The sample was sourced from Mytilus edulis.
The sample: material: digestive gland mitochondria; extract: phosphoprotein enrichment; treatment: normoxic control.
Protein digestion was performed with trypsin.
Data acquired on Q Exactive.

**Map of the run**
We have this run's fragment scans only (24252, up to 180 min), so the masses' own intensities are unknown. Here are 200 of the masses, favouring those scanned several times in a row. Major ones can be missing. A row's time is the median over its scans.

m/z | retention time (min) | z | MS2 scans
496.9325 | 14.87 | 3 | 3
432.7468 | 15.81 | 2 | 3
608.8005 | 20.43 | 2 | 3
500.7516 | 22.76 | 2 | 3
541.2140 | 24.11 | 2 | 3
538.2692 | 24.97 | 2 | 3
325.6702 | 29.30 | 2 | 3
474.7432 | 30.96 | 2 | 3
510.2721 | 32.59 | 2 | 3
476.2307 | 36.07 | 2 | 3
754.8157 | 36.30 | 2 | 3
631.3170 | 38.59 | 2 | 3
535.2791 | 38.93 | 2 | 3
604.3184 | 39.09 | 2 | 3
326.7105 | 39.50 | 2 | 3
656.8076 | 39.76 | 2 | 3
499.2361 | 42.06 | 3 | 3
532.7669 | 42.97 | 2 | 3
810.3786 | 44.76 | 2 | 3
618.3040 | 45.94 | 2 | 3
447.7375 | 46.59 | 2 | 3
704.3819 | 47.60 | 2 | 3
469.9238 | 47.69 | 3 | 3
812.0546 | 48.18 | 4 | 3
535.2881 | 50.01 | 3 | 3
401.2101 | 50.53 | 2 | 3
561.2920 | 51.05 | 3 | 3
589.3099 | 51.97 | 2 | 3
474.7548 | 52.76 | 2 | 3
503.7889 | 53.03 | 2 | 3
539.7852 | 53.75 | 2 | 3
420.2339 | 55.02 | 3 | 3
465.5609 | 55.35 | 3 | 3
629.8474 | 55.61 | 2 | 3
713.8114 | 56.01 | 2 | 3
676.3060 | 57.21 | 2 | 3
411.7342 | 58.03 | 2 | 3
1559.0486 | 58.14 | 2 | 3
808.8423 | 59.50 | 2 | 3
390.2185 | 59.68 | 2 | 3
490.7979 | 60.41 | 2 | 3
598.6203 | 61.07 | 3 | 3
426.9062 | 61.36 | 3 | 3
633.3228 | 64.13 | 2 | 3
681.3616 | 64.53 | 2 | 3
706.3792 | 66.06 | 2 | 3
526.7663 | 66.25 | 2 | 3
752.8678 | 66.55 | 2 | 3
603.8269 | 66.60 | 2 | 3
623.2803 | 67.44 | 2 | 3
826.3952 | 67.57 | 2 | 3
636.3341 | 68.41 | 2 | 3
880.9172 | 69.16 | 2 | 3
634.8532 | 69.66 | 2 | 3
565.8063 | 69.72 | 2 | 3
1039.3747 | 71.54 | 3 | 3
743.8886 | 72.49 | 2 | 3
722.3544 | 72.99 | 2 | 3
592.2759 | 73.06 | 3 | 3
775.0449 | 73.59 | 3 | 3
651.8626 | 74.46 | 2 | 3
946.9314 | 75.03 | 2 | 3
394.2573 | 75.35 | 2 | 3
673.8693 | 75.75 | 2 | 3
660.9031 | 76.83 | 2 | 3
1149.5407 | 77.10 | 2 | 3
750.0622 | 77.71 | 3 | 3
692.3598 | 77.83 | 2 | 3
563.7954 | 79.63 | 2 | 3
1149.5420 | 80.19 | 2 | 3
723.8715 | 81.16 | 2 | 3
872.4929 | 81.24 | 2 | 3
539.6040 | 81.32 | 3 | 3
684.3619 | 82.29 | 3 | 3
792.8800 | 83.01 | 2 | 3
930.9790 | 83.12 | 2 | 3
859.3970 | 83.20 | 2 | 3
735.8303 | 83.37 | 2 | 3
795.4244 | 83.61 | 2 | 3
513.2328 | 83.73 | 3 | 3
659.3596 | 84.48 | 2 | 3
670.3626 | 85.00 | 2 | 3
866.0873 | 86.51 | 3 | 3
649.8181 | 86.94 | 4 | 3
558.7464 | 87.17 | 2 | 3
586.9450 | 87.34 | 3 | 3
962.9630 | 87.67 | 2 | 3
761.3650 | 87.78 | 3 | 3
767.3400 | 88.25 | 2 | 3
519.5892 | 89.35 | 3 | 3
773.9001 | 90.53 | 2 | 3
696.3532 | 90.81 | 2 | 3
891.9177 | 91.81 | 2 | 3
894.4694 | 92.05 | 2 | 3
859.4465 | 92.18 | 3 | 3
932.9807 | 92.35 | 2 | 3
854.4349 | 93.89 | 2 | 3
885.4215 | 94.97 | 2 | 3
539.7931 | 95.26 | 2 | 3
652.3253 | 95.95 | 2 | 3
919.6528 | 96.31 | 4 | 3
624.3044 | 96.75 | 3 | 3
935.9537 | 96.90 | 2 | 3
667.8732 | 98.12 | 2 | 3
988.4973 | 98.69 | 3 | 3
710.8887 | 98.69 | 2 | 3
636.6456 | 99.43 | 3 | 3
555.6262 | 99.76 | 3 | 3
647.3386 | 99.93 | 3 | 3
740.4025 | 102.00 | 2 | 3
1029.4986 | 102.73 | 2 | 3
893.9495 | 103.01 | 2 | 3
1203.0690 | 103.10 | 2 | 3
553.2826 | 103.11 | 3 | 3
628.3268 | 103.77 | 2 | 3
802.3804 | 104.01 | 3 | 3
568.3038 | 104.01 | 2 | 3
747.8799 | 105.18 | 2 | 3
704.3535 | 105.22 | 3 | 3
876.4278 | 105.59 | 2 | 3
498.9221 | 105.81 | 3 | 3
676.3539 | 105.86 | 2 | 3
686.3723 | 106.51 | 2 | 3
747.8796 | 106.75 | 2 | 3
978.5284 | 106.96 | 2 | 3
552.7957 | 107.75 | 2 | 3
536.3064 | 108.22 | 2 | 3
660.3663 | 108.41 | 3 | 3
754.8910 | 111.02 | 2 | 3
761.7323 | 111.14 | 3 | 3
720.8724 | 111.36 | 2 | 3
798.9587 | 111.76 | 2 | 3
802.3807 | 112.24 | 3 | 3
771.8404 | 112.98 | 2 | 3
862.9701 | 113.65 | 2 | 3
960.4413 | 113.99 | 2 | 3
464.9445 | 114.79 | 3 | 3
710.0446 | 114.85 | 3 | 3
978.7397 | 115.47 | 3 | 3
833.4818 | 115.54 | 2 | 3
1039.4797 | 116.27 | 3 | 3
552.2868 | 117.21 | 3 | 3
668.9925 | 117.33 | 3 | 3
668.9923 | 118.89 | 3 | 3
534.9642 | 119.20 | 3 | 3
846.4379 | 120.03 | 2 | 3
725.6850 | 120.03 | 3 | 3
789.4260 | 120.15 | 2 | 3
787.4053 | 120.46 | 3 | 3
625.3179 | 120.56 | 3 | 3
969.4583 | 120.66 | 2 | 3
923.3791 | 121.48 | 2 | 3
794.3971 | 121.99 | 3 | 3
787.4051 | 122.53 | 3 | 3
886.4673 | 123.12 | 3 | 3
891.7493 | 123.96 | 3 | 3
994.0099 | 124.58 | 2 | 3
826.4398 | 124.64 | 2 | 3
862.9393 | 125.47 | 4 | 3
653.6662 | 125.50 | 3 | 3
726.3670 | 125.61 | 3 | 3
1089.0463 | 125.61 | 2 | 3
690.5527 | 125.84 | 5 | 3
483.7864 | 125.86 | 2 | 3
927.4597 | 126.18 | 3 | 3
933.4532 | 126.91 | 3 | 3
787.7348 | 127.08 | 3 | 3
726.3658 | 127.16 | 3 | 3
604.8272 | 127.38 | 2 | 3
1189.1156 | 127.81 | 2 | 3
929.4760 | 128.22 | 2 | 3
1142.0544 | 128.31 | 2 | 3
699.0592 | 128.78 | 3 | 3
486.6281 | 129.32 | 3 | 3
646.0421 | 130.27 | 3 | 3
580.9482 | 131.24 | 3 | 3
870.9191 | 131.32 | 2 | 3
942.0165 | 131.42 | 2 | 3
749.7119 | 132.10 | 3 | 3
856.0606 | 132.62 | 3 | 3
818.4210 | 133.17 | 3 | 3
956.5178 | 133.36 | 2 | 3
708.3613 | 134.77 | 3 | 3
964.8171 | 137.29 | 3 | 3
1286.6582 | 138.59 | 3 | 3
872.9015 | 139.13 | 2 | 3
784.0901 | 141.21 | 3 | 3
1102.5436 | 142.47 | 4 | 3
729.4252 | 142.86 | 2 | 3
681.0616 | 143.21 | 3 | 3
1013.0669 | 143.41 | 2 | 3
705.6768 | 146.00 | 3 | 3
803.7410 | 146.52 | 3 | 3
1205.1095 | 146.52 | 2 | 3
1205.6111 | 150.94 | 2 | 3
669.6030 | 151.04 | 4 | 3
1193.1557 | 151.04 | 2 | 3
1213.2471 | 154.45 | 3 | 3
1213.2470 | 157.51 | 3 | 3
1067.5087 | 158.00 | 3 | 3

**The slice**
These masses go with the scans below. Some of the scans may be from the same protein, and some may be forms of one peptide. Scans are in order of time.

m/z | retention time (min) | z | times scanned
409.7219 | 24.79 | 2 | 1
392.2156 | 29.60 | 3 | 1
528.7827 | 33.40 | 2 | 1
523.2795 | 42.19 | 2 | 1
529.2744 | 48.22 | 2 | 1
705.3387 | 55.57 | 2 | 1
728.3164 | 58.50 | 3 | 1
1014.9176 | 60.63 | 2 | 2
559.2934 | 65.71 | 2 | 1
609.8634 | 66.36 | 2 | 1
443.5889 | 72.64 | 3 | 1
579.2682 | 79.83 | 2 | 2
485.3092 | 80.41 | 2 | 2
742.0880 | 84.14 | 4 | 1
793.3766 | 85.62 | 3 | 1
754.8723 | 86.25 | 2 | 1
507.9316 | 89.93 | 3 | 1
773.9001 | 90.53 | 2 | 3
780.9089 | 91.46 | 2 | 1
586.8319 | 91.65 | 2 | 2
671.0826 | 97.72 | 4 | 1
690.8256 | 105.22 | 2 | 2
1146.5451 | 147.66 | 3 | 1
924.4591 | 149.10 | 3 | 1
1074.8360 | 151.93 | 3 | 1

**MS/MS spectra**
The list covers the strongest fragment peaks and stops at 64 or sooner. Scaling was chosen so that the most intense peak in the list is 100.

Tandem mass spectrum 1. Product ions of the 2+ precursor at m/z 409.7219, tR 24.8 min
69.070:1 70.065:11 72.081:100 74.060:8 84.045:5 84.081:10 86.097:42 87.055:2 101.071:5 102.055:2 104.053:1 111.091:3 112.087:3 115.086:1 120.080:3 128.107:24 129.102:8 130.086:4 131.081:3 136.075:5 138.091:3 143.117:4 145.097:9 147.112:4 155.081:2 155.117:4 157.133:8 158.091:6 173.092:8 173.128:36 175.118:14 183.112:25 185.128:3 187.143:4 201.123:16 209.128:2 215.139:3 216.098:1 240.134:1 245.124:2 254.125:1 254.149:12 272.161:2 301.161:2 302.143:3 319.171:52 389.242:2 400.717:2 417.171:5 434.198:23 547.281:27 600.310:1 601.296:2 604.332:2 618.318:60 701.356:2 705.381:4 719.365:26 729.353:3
Peaks accounted for:
72.081,V immonium
618.318,y6
319.171,y3
86.097,L/I immonium
173.128,a2
547.281,y5
719.365,y7
183.112,b2-H2O
434.198,y4
201.123,b2
175.118,y1
254.149,b3-H2O
145.097,internal-TA-CO
74.060,T immonium
157.133,internal-AL-CO
173.092,internal-TA
158.091,y1-NH3
417.171,y4-NH3
185.128,internal-AL
302.143,y3-NH3
112.087,R-NH3 immonium
601.296,y6-NH3
701.356,y7-H2O
155.081,internal-TA-H2O
272.161,b3
301.161,y3-H2O
245.124,y2-NH3
400.717,precursor-H2O++
600.310,y6-H2O
Assignment: VTALDGSR
How sure: 99%

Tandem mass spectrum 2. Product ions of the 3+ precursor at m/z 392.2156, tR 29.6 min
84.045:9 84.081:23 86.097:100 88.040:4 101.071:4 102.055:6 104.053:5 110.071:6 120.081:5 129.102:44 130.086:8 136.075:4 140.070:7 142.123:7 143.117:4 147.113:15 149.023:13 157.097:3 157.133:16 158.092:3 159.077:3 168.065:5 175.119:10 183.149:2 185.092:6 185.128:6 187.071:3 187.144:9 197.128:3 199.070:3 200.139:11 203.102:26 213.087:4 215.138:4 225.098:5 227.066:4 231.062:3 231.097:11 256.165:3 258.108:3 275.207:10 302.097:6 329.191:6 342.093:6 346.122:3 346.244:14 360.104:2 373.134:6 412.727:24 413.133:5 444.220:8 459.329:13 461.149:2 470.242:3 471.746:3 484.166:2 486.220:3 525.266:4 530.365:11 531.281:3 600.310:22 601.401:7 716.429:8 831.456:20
Peaks accounted for:
86.097,L/I immonium
129.102,y1-H2O
84.081,K-NH3 immonium
831.456,y8
147.113,y1
346.244,y3
459.329,y4
530.365,y5
275.207,y2
84.045,E-H2O immonium
187.144,a2
130.086,y1-NH3
716.429,y7
601.401,y6
373.134,internal-DDAA
102.055,E immonium
302.097,internal-DDA
342.093,internal-EDD-H2O
215.138,b2
88.040,D immonium
531.281,y10++
471.746,y9-H2O++
256.165,internal-AAL
258.108,internal-DAA
346.122,internal-TED
197.128,b2-H2O
360.104,internal-EDD
461.149,internal-TEDD
Assignment: ITEDDAALAKK
How sure: 99%

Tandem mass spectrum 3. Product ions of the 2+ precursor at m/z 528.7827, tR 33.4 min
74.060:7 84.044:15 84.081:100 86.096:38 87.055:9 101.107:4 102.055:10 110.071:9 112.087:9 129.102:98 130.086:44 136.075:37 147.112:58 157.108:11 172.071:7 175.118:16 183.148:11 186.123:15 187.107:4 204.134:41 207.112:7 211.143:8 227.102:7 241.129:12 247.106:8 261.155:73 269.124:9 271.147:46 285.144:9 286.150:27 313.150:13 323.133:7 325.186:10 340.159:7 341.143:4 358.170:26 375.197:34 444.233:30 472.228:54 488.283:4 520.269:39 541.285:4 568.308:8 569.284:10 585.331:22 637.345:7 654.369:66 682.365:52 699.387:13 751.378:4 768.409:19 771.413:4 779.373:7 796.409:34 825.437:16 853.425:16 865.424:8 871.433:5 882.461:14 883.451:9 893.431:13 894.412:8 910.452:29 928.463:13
Peaks accounted for:
84.081,K-NH3 immonium
129.102,y1-H2O
261.155,y3
654.369,a5
147.112,y1
472.228,b3
682.365,b5
130.086,y1-NH3
204.134,y2
520.269,precursor-NH3++
86.096,L/I immonium
796.409,b6
375.197,y4
444.233,a3
910.452,b8
286.150,b2
358.170,y4-NH3
585.331,y6
768.409,a6
825.437,a7
853.425,b7
186.123,y2-H2O
84.044,E-H2O immonium
882.461,a8
893.431,b8-NH3
183.148,internal-PI-CO
102.055,E immonium
569.284,b4
325.186,internal-PIN
112.087,R-NH3 immonium
285.144,b4++
87.055,N immonium
269.124,b2-NH3
211.143,internal-PI
568.308,y6-NH3
172.071,internal-NG
779.373,b6-NH3
101.107,K immonium
187.107,y2-NH3
541.285,a4
488.283,y5
771.413,y7
Assignment: REWPINGGK
How sure: 99%

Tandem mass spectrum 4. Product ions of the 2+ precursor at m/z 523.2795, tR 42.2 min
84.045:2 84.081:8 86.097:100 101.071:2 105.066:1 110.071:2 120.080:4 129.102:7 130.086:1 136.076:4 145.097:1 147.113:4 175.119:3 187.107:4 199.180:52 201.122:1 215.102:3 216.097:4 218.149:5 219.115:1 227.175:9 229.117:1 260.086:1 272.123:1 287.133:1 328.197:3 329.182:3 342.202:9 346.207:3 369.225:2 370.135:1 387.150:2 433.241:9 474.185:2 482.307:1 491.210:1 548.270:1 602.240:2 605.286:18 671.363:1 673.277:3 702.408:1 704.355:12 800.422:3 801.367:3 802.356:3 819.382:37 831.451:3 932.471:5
Peaks accounted for:
86.097,L/I immonium
199.180,a2
819.382,y8
605.286,y6
704.355,y7
433.241,y4
227.175,b2
342.202,b3
84.081,K-NH3 immonium
129.102,y1-H2O
932.471,y9
218.149,y2
187.107,internal-DV-CO
216.097,internal-SQ
147.113,y1
346.207,y3
802.356,y8-NH3
329.182,y3-NH3
801.367,y8-H2O
328.197,y3-H2O
215.102,internal-DV
387.150,internal-DVGD
101.071,Q immonium
84.045,Q-NH3 immonium
548.270,y5
229.117,internal-ID
130.086,y1-NH3
272.123,internal-DVG
260.086,internal-GDS
201.122,y2-NH3
287.133,internal-SQA
Assignment: IIDVGDSQAK
How sure: 99%

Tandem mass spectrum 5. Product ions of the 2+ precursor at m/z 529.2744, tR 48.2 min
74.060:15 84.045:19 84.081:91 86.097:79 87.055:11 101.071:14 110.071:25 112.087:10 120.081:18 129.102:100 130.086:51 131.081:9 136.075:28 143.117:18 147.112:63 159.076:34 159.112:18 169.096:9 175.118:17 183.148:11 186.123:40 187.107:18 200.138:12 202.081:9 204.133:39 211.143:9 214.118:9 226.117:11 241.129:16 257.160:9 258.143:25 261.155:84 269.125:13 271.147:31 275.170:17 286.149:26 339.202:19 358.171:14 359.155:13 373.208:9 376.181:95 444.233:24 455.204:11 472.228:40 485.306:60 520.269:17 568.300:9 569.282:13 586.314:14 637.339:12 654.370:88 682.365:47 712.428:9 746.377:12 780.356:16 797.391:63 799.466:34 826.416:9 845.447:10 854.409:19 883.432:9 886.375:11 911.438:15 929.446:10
Against scan 3, the neutral mass is about 0.98 Da heavier. Recurring here: that scan's b2, b3, b4, b5, y1, y2 and y3. Shifted by that mass: scan 3's b6 to 797.391, b7 to 854.409, b8 to 911.438, y4 to 376.181, y6 to 586.314.
Peaks accounted for:
129.102,y1-H2O
376.181,y4
84.081,K-NH3 immonium
654.370,a5
261.155,y3
86.097,L/I immonium
797.391,b6
147.112,y1
130.086,y1-NH3
682.365,b5
472.228,b3
186.123,y2-H2O
204.133,y2
286.149,b2
444.233,a3
84.045,E-H2O immonium
854.409,b7
187.107,y2-NH3
520.269,precursor-H2O++
911.438,b8
358.171,y4-H2O
586.314,y6
269.125,b2-NH3
359.155,y4-NH3
569.282,b4
455.204,b3-NH3
183.148,internal-PI-CO
112.087,R-NH3 immonium
883.432,y8-H2O
211.143,internal-PI
826.416,a7
Assignment: REWPIN(deam)GGK
How sure: 99%

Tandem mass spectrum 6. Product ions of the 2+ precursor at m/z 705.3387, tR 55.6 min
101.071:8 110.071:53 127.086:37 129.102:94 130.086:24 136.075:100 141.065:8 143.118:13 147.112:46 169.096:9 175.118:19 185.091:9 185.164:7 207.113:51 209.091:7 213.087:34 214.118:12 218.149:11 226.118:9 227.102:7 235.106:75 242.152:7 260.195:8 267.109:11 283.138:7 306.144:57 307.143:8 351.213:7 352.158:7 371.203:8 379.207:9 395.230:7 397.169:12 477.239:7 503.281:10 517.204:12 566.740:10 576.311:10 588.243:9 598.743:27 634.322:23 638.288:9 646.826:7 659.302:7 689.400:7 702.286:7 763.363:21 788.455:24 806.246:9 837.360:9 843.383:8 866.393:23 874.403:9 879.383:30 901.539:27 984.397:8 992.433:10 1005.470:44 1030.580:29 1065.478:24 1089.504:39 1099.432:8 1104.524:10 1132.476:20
Peaks accounted for:
136.075,Y immonium
129.102,y1-H2O
235.106,b2
306.144,b3
207.113,a2
147.112,y1
1005.470,y9
130.086,y1-NH3
634.322,y6
763.363,y7
218.149,y2
1104.524,y10
503.281,y5
874.403,y8-NH3
101.071,Q immonium
Assignment: YAAVNQEMGEVAK
How sure: 99%

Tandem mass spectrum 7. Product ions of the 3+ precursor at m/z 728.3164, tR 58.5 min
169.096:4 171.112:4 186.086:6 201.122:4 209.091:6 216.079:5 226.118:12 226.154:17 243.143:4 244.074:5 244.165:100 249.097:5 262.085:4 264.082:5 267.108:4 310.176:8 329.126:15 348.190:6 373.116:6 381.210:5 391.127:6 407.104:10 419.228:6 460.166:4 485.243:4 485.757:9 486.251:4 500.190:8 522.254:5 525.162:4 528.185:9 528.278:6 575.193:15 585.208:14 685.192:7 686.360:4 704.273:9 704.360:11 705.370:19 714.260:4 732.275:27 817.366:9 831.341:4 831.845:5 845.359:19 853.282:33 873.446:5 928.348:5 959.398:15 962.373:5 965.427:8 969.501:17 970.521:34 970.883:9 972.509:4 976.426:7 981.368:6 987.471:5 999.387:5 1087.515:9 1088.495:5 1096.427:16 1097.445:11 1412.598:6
Peaks accounted for:
244.165,y2
732.275,b6
845.359,b7
226.154,y2-H2O
329.126,internal-PAC(cam)
959.398,b8
575.193,internal-PAC(cam)MD
585.208,b5
407.104,internal-C(cam)MD
528.185,b4
817.366,a7
500.190,a4
981.368,y8-H2O
373.116,b3-H2O
391.127,b3
831.845,b14++ M+1
928.348,y7
999.387,y8
244.074,b2-H2O
522.254,y4
249.097,internal-EH-H2O
262.085,b2
460.166,internal-PAC(cam)M
169.096,internal-PA
267.108,internal-EH
714.260,b6-H2O
525.162,internal-MDYD
243.143,internal-NK
831.341,b14++
Assignment: C(cam)TEHGFINKPAC(cam)MDYDPK
How sure: 99%

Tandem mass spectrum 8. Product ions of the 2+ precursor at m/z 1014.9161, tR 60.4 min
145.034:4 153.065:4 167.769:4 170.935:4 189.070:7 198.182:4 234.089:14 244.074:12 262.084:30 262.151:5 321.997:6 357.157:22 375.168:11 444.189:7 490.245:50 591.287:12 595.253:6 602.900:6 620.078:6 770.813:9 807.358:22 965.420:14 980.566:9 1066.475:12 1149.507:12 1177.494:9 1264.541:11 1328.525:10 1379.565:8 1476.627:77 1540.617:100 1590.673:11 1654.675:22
Peaks accounted for:
1540.617,y14
1476.627,y14-CH4SO
490.245,y4
262.084,b2
807.358,y7
357.157,b3-H2O
1654.675,y15
234.089,a2
965.420,y9
1066.475,y10
1149.507,y11-CH4SO
591.287,y5
244.074,b2-H2O
375.168,b3
1264.541,y12-CH4SO
1328.525,y12
770.813,y14++
1379.565,y13-CH4SO
262.151,y2
Assignment: C(cam)TLNPDDM(ox)TGTSETPMSR
How sure: 99%

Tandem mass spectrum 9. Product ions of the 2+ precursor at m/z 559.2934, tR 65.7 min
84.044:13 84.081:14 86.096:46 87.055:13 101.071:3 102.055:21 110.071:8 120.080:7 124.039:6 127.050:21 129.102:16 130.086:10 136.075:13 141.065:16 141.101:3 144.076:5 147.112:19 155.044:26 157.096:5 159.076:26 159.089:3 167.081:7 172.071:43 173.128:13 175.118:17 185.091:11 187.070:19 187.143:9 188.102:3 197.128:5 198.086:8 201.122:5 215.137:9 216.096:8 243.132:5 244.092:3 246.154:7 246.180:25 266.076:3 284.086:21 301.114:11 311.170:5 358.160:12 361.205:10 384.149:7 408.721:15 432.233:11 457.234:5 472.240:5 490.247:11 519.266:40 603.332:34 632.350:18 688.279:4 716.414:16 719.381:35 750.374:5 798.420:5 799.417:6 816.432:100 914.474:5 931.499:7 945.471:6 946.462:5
Peaks accounted for:
86.096,L/I immonium
603.332,y5
159.076,a2
246.180,y2
284.086,b3-NH3
102.055,E immonium
147.112,y1
187.070,b2
716.414,y6
129.102,y1-H2O
84.081,K-NH3 immonium
84.044,E-H2O immonium
87.055,N immonium
358.160,internal-LED
490.247,y4
301.114,b3
361.205,y3
130.086,y1-NH3
384.149,b4-H2O
931.499,y8
472.240,y4-H2O
914.474,y8-NH3
Assignment: GENTILEDVK
How sure: 90%

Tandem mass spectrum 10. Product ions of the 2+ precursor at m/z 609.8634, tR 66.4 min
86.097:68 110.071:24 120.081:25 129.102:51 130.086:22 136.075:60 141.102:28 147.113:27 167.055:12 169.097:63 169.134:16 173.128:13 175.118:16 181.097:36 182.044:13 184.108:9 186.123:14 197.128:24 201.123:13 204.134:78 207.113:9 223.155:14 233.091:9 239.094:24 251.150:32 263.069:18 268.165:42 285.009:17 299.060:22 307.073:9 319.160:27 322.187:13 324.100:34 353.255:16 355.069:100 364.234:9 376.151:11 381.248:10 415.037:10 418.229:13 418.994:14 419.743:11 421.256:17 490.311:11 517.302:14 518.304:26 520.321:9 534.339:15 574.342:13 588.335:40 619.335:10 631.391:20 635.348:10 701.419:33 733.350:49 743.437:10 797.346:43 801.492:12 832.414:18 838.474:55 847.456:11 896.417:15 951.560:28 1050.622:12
Peaks accounted for:
204.134,y2
86.097,L/I immonium
169.097,b2
838.474,y8
129.102,y1-H2O
268.165,b3
588.335,y6
701.419,y7
251.150,internal-IH
141.102,a2
951.560,y9
319.160,y3
147.113,y1
518.304,b5
197.128,internal-PV
110.071,H immonium
130.086,y1-NH3
631.391,b6
421.256,internal-HIAV
169.134,internal-PV-CO
353.255,a4
517.302,y5
186.123,y2-H2O
223.155,internal-IH-CO
322.187,internal-HIA
418.229,y4
574.342,y11++
801.492,b8
1050.622,y10
490.311,a5
419.743,y8++
381.248,b4
364.234,internal-IHI
Assignment: APVIHIAVVDGK
How sure: 99%

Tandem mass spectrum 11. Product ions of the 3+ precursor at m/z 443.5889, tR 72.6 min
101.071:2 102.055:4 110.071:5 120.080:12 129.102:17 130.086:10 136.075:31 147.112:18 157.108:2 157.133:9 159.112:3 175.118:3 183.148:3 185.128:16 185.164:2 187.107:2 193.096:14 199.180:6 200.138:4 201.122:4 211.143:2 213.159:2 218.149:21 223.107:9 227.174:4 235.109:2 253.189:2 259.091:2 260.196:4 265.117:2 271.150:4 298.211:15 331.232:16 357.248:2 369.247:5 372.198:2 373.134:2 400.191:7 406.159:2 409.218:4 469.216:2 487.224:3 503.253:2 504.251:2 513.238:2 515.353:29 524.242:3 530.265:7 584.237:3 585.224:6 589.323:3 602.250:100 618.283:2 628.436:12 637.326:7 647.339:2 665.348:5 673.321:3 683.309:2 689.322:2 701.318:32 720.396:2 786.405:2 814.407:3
Peaks accounted for:
602.250,b5
701.318,b6
515.353,y5
218.149,y2
147.112,y1
129.102,y1-H2O
185.128,internal-IA
331.232,y3
298.211,internal-IAI
628.436,y6
130.086,y1-NH3
157.133,internal-IA-CO
400.191,b3
199.180,internal-II-CO
585.224,b5-NH3
369.247,internal-AIIA
200.138,y2-H2O
227.174,internal-II
271.150,b2
201.122,y2-NH3
102.055,E immonium
487.224,b4
584.237,b5-H2O
673.321,a6
814.407,b7
469.216,b4-H2O
372.198,a3
185.164,internal-VI-CO
786.405,a7
683.309,b6-H2O
213.159,internal-VI
235.109,b4-H2O++
Assignment: RNESDVIAIIAK
How sure: 99%

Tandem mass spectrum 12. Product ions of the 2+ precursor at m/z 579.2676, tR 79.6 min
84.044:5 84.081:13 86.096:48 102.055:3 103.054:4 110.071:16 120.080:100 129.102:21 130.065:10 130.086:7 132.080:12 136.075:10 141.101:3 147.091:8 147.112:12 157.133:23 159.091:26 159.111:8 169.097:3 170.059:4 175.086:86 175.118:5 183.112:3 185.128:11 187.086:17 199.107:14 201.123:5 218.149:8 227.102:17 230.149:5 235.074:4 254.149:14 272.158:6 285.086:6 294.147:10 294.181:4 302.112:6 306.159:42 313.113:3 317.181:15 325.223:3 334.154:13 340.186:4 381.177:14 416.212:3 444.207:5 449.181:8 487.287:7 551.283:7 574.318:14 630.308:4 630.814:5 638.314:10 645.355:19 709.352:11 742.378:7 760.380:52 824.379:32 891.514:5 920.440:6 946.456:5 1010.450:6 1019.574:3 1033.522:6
Peaks accounted for:
120.080,F immonium
760.380,y8-CH4SO
86.096,L/I immonium
306.159,a2
824.379,y8
159.091,W immonium
129.102,y1-H2O
645.355,y7-CH4SO
317.181,y3-CH4SO
574.318,y6-CH4SO
381.177,y3
84.081,K-NH3 immonium
334.154,b2
147.112,y1
709.352,y7
294.147,y2
638.314,y6
449.181,b3
487.287,y5-CH4SO
551.283,y5
130.086,y1-NH3
1010.450,y9
946.456,y9-CH4SO
230.149,y2-CH4SO
Assignment: FWDASGLSM(ox)K
How sure: 99%

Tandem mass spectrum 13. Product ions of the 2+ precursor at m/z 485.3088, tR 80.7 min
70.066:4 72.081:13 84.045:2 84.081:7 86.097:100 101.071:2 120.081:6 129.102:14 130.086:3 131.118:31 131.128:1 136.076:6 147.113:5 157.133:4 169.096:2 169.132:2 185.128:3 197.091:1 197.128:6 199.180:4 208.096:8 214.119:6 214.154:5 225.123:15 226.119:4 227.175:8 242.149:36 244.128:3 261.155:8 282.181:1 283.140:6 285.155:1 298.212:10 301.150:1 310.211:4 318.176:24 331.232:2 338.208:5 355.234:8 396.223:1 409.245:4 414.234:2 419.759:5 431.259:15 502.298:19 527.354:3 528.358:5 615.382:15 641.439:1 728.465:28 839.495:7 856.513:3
Peaks accounted for:
86.097,L/I immonium
242.149,b2
728.465,y7
318.176,y3
502.298,y5
431.259,y4
615.382,y6
225.123,b2-NH3
129.102,y1-H2O
298.212,internal-LLA
261.155,y2
227.175,internal-LL
355.234,b3
839.495,y8-NH3
84.081,K-NH3 immonium
147.113,y1
214.154,a2
338.208,b3-NH3
157.133,internal-LA-CO
199.180,internal-LL-CO
185.128,internal-LA
244.128,y2-NH3
130.086,y1-NH3
414.234,y4-NH3
101.071,Q immonium
84.045,Q-NH3 immonium
301.150,y3-NH3
285.155,internal-IGN
Assignment: LQLLAIGNK
How sure: 99%

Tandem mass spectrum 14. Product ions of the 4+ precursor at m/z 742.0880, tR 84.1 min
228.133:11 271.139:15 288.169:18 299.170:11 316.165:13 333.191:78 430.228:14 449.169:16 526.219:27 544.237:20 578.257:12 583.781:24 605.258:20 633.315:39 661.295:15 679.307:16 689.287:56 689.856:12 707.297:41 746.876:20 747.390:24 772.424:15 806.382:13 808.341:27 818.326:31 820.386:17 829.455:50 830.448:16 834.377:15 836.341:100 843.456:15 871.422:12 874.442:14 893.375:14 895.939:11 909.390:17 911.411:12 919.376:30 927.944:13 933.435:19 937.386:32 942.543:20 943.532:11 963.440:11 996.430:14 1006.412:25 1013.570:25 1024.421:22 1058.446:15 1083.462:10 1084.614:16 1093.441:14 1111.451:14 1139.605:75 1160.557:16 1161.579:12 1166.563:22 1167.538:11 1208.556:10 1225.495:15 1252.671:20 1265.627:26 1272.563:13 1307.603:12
Peaks accounted for:
836.341,b6
333.191,y2
689.287,b5-H2O
707.297,b5
633.315,y10++
937.386,b7
818.326,b6-H2O
919.376,b7-H2O
526.219,b4-H2O
808.341,a6
1265.627,y10
1006.412,b8-H2O
583.781,y9++
1024.421,b8
1166.563,y9
746.876,y12++
544.237,b4
909.390,a7
679.307,a5
1225.495,b10
996.430,a8
1111.451,b9
1093.441,b9-H2O
927.944,y15++
316.165,y2-NH3
689.856,y11++
578.257,internal-EREY
228.133,internal-NI
895.939,y15-CH4SO++
1083.462,a9
Assignment: EEREYETSSNTM(ox)NIVSDRDNFVWK
How sure: 99%

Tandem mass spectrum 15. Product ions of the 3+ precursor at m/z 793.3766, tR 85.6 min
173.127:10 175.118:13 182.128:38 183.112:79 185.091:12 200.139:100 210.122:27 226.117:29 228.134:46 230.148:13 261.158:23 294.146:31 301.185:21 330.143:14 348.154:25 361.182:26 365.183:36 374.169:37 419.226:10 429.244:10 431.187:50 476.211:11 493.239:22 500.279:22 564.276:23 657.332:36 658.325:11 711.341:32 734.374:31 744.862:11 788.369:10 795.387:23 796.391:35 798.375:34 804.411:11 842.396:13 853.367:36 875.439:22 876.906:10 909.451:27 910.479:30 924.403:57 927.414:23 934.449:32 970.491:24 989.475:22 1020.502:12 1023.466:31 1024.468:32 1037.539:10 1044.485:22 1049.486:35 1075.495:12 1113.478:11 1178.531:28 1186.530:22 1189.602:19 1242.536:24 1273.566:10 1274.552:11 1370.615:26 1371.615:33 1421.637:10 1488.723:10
Peaks accounted for:
200.139,a2
431.187,b4-NH3
228.134,b2
374.169,b3-NH3
657.332,b6-H2O
365.183,y3
1049.486,y10-CH4SO
798.375,y7
1371.615,y12 M+1
711.341,y6
934.449,y9-CH4SO
734.374,y7-CH4SO
294.146,y2
1178.531,y11-CH4SO
210.122,b2-H2O
1370.615,y12
348.154,y3-NH3
564.276,y5
927.414,y8
875.439,b8-H2O
989.475,b9-H2O
500.279,y5-CH4SO
493.239,y4
301.185,y3-CH4SO
230.148,y2-CH4SO
1075.495,y19++
1113.478,y10
476.211,y4-NH3
429.244,y4-CH4SO
Assignment: QVYGLNFANKEDAESFAQAM(ox)K picked at isotope +1
How sure: 99%

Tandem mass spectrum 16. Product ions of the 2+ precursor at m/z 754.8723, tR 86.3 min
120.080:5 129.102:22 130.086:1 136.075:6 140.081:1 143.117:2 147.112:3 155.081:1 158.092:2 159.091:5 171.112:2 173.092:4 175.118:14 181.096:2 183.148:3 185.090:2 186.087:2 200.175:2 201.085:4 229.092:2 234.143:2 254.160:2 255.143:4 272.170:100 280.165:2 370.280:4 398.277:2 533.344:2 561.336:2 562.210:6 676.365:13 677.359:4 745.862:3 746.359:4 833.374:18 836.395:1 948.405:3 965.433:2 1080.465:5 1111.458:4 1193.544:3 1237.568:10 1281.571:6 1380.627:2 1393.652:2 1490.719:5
Peaks accounted for:
272.170,y2
833.374,y7
175.118,y1
676.365,b6
1237.568,b11
136.075,Y immonium
1281.571,y11
562.210,internal-PFSDD
120.080,F immonium
255.143,y2-NH3
746.359,precursor-NH3++
1111.458,y9
370.280,a4
745.862,precursor-H2O++
948.405,y8
1380.627,y12
533.344,a5
158.092,y1-NH3
143.117,internal-GI-CO
561.336,b5
200.175,a2
254.160,y2-H2O
171.112,internal-GI
398.277,b4
Assignment: KVGIYDPFSDDPR
How sure: 99%

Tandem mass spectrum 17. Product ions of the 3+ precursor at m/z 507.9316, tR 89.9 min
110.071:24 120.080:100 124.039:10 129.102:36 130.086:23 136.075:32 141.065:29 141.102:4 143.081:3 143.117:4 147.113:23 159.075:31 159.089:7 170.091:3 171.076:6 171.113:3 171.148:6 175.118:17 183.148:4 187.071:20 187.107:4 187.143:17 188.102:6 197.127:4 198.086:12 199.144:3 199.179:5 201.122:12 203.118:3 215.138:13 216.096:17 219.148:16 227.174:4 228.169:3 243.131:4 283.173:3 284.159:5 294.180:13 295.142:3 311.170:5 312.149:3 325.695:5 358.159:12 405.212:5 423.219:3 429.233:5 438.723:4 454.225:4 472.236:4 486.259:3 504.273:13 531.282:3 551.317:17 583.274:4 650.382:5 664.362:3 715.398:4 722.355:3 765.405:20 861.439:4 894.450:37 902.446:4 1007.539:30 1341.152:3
Against scan 9, the neutral mass is about 404.20 Da heavier. The peaks in common include that scan's b2 and y1. Shifted by that mass: that scan's y2 to 650.382 (y5 here), y3 to 765.405 (y6 here), y4 to 894.450 (y7 here), y5 to 1007.539 (y8 here).
Peaks accounted for:
120.080,F immonium
894.450,y7
129.102,y1-H2O
159.075,a2
1007.539,y8
147.113,y1
130.086,y1-NH3
187.071,b2
765.405,y6
187.143,internal-TI-CO
216.096,internal-NT
551.317,y4
215.138,internal-TI
294.180,y2
504.273,y8++
358.159,internal-LED
198.086,internal-NT-H2O
188.102,internal-NT-CO
650.382,y5
325.695,y5++
405.212,y3-H2O
199.179,internal-IL-CO
243.131,internal-LE
472.236,internal-EDVK
227.174,internal-IL
197.127,internal-TI-H2O
438.723,y7-H2O++
228.169,internal-VK
423.219,y3
Assignment: GENTILEDVKEFK
How sure: 99%

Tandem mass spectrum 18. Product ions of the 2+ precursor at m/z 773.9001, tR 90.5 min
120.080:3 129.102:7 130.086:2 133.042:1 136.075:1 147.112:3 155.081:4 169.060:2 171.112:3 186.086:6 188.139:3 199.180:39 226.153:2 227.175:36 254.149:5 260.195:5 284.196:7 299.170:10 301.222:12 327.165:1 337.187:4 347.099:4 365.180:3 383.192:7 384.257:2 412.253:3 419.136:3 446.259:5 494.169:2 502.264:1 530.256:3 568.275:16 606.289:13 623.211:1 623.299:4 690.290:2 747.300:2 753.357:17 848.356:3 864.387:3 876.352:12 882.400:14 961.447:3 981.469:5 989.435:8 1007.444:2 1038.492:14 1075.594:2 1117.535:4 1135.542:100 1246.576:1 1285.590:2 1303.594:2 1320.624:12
Peaks accounted for:
1135.542,y10
199.180,a2
227.175,b2
753.357,y6
568.275,y10++
1038.492,y9
882.400,y7
606.289,y5
1320.624,y12
299.170,internal-LGQ
284.196,b3
129.102,y1-H2O
383.192,internal-PGVE
186.086,internal-GQ
446.259,y4
260.195,y2
254.149,internal-PGV
981.469,y8
347.099,internal-C(cam)GE
155.081,internal-PG
1117.535,y10-H2O
623.299,y11-H2O++
530.256,internal-PGVEF
147.112,y1
864.387,y7-H2O
412.253,b4
171.112,internal-LG
120.080,F immonium
690.290,internal-PGVEFC(cam)
1303.594,y12-NH3
384.257,a4
494.169,internal-EFC(cam)G
130.086,y1-NH3
1246.576,y11-NH3
133.042,C(cam) immonium
Assignment: ILGQPGVEFC(cam)GELK
How sure: 99%

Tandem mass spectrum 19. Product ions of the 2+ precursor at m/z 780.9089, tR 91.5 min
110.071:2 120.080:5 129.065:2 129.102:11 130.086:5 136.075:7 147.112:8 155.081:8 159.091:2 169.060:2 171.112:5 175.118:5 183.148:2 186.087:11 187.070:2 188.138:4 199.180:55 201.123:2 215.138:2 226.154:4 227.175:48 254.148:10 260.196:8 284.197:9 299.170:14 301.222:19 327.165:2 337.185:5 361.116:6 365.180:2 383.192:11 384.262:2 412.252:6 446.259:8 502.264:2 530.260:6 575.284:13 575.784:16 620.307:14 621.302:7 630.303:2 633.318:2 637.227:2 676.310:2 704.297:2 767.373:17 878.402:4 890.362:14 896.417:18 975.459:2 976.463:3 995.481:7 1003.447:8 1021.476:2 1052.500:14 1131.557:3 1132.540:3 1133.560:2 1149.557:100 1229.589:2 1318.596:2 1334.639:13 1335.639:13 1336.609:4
Relative to scan 18, this peptide measures about 14.02 Da heavier. Shared peaks include scan 18's b2, b3, b4, y1, y2 and y4. Moved by the same mass: that scan's y5 to 620.307, y6 to 767.373, y7 to 896.417, y8 to 995.481, y9 to 1052.500.
Peaks accounted for:
1149.557,y10
199.180,a2
227.175,b2
896.417,y7
767.373,y6
575.784,y10++ M+1
299.170,internal-LGQ
1052.500,y9
620.307,y5
575.284,y10++
1335.639,y12 M+1
1334.639,y12
129.102,y1-H2O
383.192,internal-PGVE
186.087,internal-GQ
254.148,internal-PGV
284.197,b3
147.112,y1
446.259,y4
155.081,internal-PG
260.196,y2
995.481,y8
412.252,b4
530.260,internal-PGVEF
361.116,internal-C(pam)GE
130.086,y1-NH3
120.080,F immonium
171.112,internal-LG
878.402,y7-H2O
1131.557,y10-H2O
1132.540,y10-NH3
630.303,y11-H2O++
384.262,a4
187.070,internal-GE
169.060,internal-GE-H2O
Assignment: ILGQPGVEFC(pam)GELK
How sure: 90%

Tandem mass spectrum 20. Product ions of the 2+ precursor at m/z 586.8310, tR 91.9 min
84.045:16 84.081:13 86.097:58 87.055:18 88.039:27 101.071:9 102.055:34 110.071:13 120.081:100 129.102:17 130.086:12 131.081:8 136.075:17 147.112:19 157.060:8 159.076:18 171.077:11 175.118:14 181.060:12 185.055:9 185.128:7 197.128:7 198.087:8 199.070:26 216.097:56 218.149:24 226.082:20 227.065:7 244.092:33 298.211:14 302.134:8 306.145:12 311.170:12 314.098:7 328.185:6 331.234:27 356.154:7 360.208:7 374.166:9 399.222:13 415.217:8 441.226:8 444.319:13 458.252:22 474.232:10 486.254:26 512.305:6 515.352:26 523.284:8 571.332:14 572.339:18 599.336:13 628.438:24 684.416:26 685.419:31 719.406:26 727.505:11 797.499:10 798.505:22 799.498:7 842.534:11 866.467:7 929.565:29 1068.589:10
Against scan 11, the neutral mass is about 156.10 Da lighter. Recurring here: that scan's y1, y2, y3, y5 and y6. Shifted by that mass: that scan's b3 to 244.092 (b2 here).
Peaks accounted for:
86.097,L/I immonium
216.097,a2
102.055,E immonium
244.092,b2
929.565,y9
331.234,y3
88.039,D immonium
515.352,y5
628.438,y6
218.149,y2
226.082,b2-H2O
147.112,y1
87.055,a1
129.102,y1-H2O
84.045,E-H2O immonium
298.211,internal-IAI
84.081,K-NH3 immonium
444.319,y4
399.222,internal-DVIA
130.086,y1-NH3
842.534,y8
727.505,y7
415.217,internal-SDVI
302.134,internal-SDV
227.065,b2-NH3
314.098,b3-NH3
328.185,internal-DVI
Assignment: NESDVIAIIAK
How sure: 99%

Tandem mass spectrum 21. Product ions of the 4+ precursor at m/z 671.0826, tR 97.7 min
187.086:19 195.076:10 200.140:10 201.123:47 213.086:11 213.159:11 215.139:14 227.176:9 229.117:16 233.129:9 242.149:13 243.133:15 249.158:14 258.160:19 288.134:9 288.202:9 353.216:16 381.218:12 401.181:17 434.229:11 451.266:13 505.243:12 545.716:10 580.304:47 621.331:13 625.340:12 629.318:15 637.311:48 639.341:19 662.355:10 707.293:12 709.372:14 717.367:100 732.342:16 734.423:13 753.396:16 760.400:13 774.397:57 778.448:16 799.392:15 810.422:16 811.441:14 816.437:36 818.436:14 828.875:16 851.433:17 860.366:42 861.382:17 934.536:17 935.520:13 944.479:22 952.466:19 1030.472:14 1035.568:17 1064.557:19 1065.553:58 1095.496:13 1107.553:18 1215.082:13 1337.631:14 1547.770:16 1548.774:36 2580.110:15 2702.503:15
Peaks accounted for:
717.367,y5
774.397,y12++
580.304,y4
816.437,y6
1548.774,y12 M+1
944.479,y7
258.160,a2
1107.553,y8
401.181,b3
1547.770,y12
1337.631,y10
451.266,y3
288.202,y2
Assignment: VWDLQM(ox)DTKPIETYQVHEYLR picked at isotope +1
How sure: 98%

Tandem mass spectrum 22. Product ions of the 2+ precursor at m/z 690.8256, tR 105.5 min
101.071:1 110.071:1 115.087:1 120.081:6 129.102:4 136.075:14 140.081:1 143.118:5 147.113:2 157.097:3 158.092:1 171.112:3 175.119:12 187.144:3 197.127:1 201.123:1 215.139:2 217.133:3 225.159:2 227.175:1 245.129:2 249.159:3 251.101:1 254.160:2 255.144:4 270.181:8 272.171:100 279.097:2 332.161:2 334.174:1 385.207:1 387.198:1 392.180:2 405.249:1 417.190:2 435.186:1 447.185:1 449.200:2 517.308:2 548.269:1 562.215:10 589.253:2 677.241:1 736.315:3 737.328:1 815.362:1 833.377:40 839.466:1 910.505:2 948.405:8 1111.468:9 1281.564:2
Against scan 16, the neutral mass is about 128.09 Da lighter. Recurring here: scan 16's y1, y2, y7, y8, y9 and y11. Shifted by that mass: scan 16's b4 to 270.181 (b3 here), b6 to 548.269 (b5 here).
Peaks accounted for:
272.171,y2
833.377,y7
136.075,Y immonium
175.119,y1
562.215,internal-PFSDD
1111.468,y9
948.405,y8
270.181,b3
120.081,F immonium
143.118,internal-GI-CO
129.102,a2
255.144,y2-NH3
157.097,b2
171.112,internal-GI
217.133,internal-PF-CO
589.253,y5
279.097,internal-YD
392.180,internal-IYD
245.129,internal-PF
449.200,internal-GIYD
254.160,y2-H2O
1281.564,y11
417.190,y7++
332.161,internal-PFS
548.269,b5
387.198,y3
334.174,internal-GIY
815.362,y7-H2O
447.185,internal-DPFS
251.101,internal-YD-CO
158.092,y1-NH3
Assignment: VGIYDPFSDDPR
How sure: 99%

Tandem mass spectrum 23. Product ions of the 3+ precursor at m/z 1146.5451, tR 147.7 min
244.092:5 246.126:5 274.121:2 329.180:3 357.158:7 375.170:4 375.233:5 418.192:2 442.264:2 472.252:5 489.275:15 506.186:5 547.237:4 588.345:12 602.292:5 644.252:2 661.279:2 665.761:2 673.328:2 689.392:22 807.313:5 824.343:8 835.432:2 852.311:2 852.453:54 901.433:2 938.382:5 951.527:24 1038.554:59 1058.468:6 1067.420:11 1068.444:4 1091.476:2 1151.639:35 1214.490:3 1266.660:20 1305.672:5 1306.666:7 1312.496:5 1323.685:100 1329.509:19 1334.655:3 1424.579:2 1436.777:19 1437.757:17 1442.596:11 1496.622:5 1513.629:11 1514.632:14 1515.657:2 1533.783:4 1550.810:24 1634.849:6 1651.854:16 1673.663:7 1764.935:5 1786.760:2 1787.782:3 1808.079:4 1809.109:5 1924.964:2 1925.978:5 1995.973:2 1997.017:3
Peaks accounted for:
1323.685,y12
1038.554,y9
852.453,y7
1151.639,y10
1550.810,y14
951.527,y8
689.392,y6
1266.660,y11
1329.509,b11
1436.777,y13
1651.854,y15
489.275,y4
1514.632,b13 M+1
588.345,y5
1513.629,b13
1442.596,b12
1067.420,b9
824.343,b7
1306.666,y12-NH3
357.158,internal-C(cam)LT-H2O
1673.663,b14
1634.849,y15-NH3
1305.672,y12-H2O
938.382,b8
1764.935,y16
472.252,y4-NH3
1496.622,b13-NH3
506.186,internal-NEFD
807.313,b7-NH3
244.092,internal-EN
375.233,y3
1312.496,b11-NH3
1925.978,y17 M+1
547.237,b5
375.170,internal-C(cam)LT
1533.783,y14-NH3
1214.490,b10
329.180,internal-LTN
1786.760,b15
418.192,b4
1924.964,y17
835.432,y7-NH3
1424.579,b12-H2O
661.279,b6
442.264,internal-LTNL
644.252,b6-NH3
274.121,b5++
Assignment: SKSDENYNEFDIAC(cam)LTNLGDLSVYTVNSLR
How sure: 99%

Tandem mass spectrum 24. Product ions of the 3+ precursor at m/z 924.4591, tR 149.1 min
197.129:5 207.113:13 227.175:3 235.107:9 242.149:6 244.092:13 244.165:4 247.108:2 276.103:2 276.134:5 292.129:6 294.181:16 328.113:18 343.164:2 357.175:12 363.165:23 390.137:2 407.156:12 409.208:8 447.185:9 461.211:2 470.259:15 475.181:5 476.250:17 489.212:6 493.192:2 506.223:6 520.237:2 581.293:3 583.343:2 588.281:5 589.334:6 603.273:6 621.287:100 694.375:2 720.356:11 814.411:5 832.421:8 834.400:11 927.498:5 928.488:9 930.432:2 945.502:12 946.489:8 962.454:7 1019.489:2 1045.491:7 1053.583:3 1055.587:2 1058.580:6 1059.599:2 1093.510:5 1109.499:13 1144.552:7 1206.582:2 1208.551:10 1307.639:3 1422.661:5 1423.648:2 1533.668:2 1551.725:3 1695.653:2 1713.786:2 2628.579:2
Peaks accounted for:
621.287,y5
363.165,b3
328.113,internal-PDD
476.250,b4
294.181,y2
470.259,internal-QLLD
1109.499,y9
244.092,internal-DQ
207.113,a2
357.175,internal-LDQ
945.502,b8
407.156,internal-YQD
834.400,y7
720.356,y6
1208.551,y10
928.488,b8-NH3
235.107,b2
832.421,b7
409.208,y3
962.454,y8
1045.491,y9-CH4SO
292.129,internal-YQ
589.334,b5
489.212,internal-VM(ox)QN
603.273,y5-H2O
1058.580,b9
506.223,y4-H2O
242.149,internal-QL
927.498,b8-H2O
1422.661,y12
475.181,internal-PDDF
276.134,internal-FQ
814.411,b7-H2O
197.129,internal-VP
227.175,internal-LL
1307.639,y11
520.237,internal-IYQD
276.103,internal-M(ox)Q
1713.786,y14
Assignment: SFQLLDQIIYQDVVM(ox)QNVPDDFK
How sure: 99%

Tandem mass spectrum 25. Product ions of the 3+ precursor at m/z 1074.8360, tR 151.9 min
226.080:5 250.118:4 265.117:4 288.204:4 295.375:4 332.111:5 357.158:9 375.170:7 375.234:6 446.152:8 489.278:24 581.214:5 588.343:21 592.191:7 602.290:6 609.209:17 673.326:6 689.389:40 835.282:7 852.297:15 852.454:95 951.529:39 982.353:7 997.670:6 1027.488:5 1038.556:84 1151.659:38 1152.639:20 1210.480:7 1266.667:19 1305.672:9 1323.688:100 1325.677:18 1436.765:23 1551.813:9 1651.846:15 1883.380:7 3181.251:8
Compared with scan 23, the neutral mass is about 215.13 Da lighter. The peaks in common include scan 23's y7, y8, y9, y10, y11, y12, y13 and y15. Shifted by that mass: scan 23's b5 to 332.111 (b3 here), b6 to 446.152 (b4 here), b7 to 609.209 (b5 here), b9 to 852.297 (b7 here).
Peaks accounted for:
1323.688,y12
852.454,y7
1038.556,y9
689.389,y6
951.529,y8
1151.659,y10
489.278,y4
1436.765,y13
588.343,y5
1266.667,y11
609.209,b5
1651.846,y15
852.297,b7
357.158,internal-C(cam)LT-H2O
1305.672,y12-H2O
446.152,b4
835.282,b7-NH3
375.170,internal-C(cam)LT
982.353,b8-NH3
592.191,b5-NH3
375.234,y3
332.111,b3
288.204,y2
265.117,internal-YT
Assignment: SDENYNEFDIAC(cam)LTNLGDLSVYTVNSLR
How sure: 99%

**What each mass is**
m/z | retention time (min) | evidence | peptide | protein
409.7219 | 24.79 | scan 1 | VTALDGSR | LLGL (A0A8S3PRL2)
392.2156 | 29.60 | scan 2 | ITEDDAALAKK | LLGL (A0A8S3PRL2)
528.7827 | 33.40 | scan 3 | REWPINGGK | LLGL (A0A8S3PRL2)
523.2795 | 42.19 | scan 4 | IIDVGDSQAK | LLGL (A0A8S3PRL2)
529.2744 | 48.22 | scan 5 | REWPIN(deam)GGK | LLGL (A0A8S3PRL2)
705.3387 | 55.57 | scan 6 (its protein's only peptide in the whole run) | YAAVNQEMGEVAK | COX18 (A0A8S3RU29) (rests on one peptide)
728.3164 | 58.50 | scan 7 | C(cam)TEHGFINKPAC(cam)MDYDPK | LLGL (A0A8S3PRL2)
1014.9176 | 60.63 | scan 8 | C(cam)TLNPDDM(ox)TGTSETPMSR | LLGL (A0A8S3PRL2)
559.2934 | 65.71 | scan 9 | GENTILEDVK | LLGL (A0A8S3PRL2)
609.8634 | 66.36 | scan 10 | APVIHIAVVDGK | LLGL (A0A8S3PRL2)
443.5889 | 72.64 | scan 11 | RNESDVIAIIAK | LLGL (A0A8S3PRL2)
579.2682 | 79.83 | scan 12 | FWDASGLSM(ox)K | LLGL (A0A8S3PRL2)
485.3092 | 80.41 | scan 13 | LQLLAIGNK | LLGL (A0A8S3PRL2)
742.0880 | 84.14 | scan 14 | EEREYETSSNTM(ox)NIVSDRDNFVWK | LLGL (A0A8S3PRL2)
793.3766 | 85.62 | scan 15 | QVYGLNFANKEDAESFAQAM(ox)K picked at isotope +1 | ENAH (A0A8S3R2S3)
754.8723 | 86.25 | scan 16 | KVGIYDPFSDDPR | LLGL (A0A8S3PRL2)
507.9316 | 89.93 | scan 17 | GENTILEDVKEFK | LLGL (A0A8S3PRL2)
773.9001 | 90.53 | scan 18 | ILGQPGVEFC(cam)GELK | LLGL (A0A8S3PRL2)
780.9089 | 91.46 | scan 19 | ILGQPGVEFC(pam)GELK | LLGL (A0A8S3PRL2)
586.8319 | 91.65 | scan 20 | NESDVIAIIAK | LLGL (A0A8S3PRL2)
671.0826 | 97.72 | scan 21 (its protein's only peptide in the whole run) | VWDLQM(ox)DTKPIETYQVHEYLR picked at isotope +1 | Serine/threonine-protein phosphatase 2A 55 kDa regulatory subunit B (A0A8S3U191) (rests on one peptide)
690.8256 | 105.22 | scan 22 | VGIYDPFSDDPR | LLGL (A0A8S3PRL2)
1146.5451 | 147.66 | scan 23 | SKSDENYNEFDIAC(cam)LTNLGDLSVYTVNSLR | LLGL (A0A8S3PRL2)
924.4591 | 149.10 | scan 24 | SFQLLDQIIYQDVVM(ox)QNVPDDFK | a variant or close relative of LLGL (A0A8S3PRL2)
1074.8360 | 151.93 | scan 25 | SDENYNEFDIAC(cam)LTNLGDLSVYTVNSLR | LLGL (A0A8S3PRL2)

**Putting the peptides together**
- Scans 1, 2, 3, 4, 5, 7, 8, 9, 10, 11, 12, 13, 14, 16, 17, 18, 19, 20, 22, 23, 24 and 25: 20 peptides of LLGL (MEDL_1869, A0A8S3PRL2) or of its close relatives.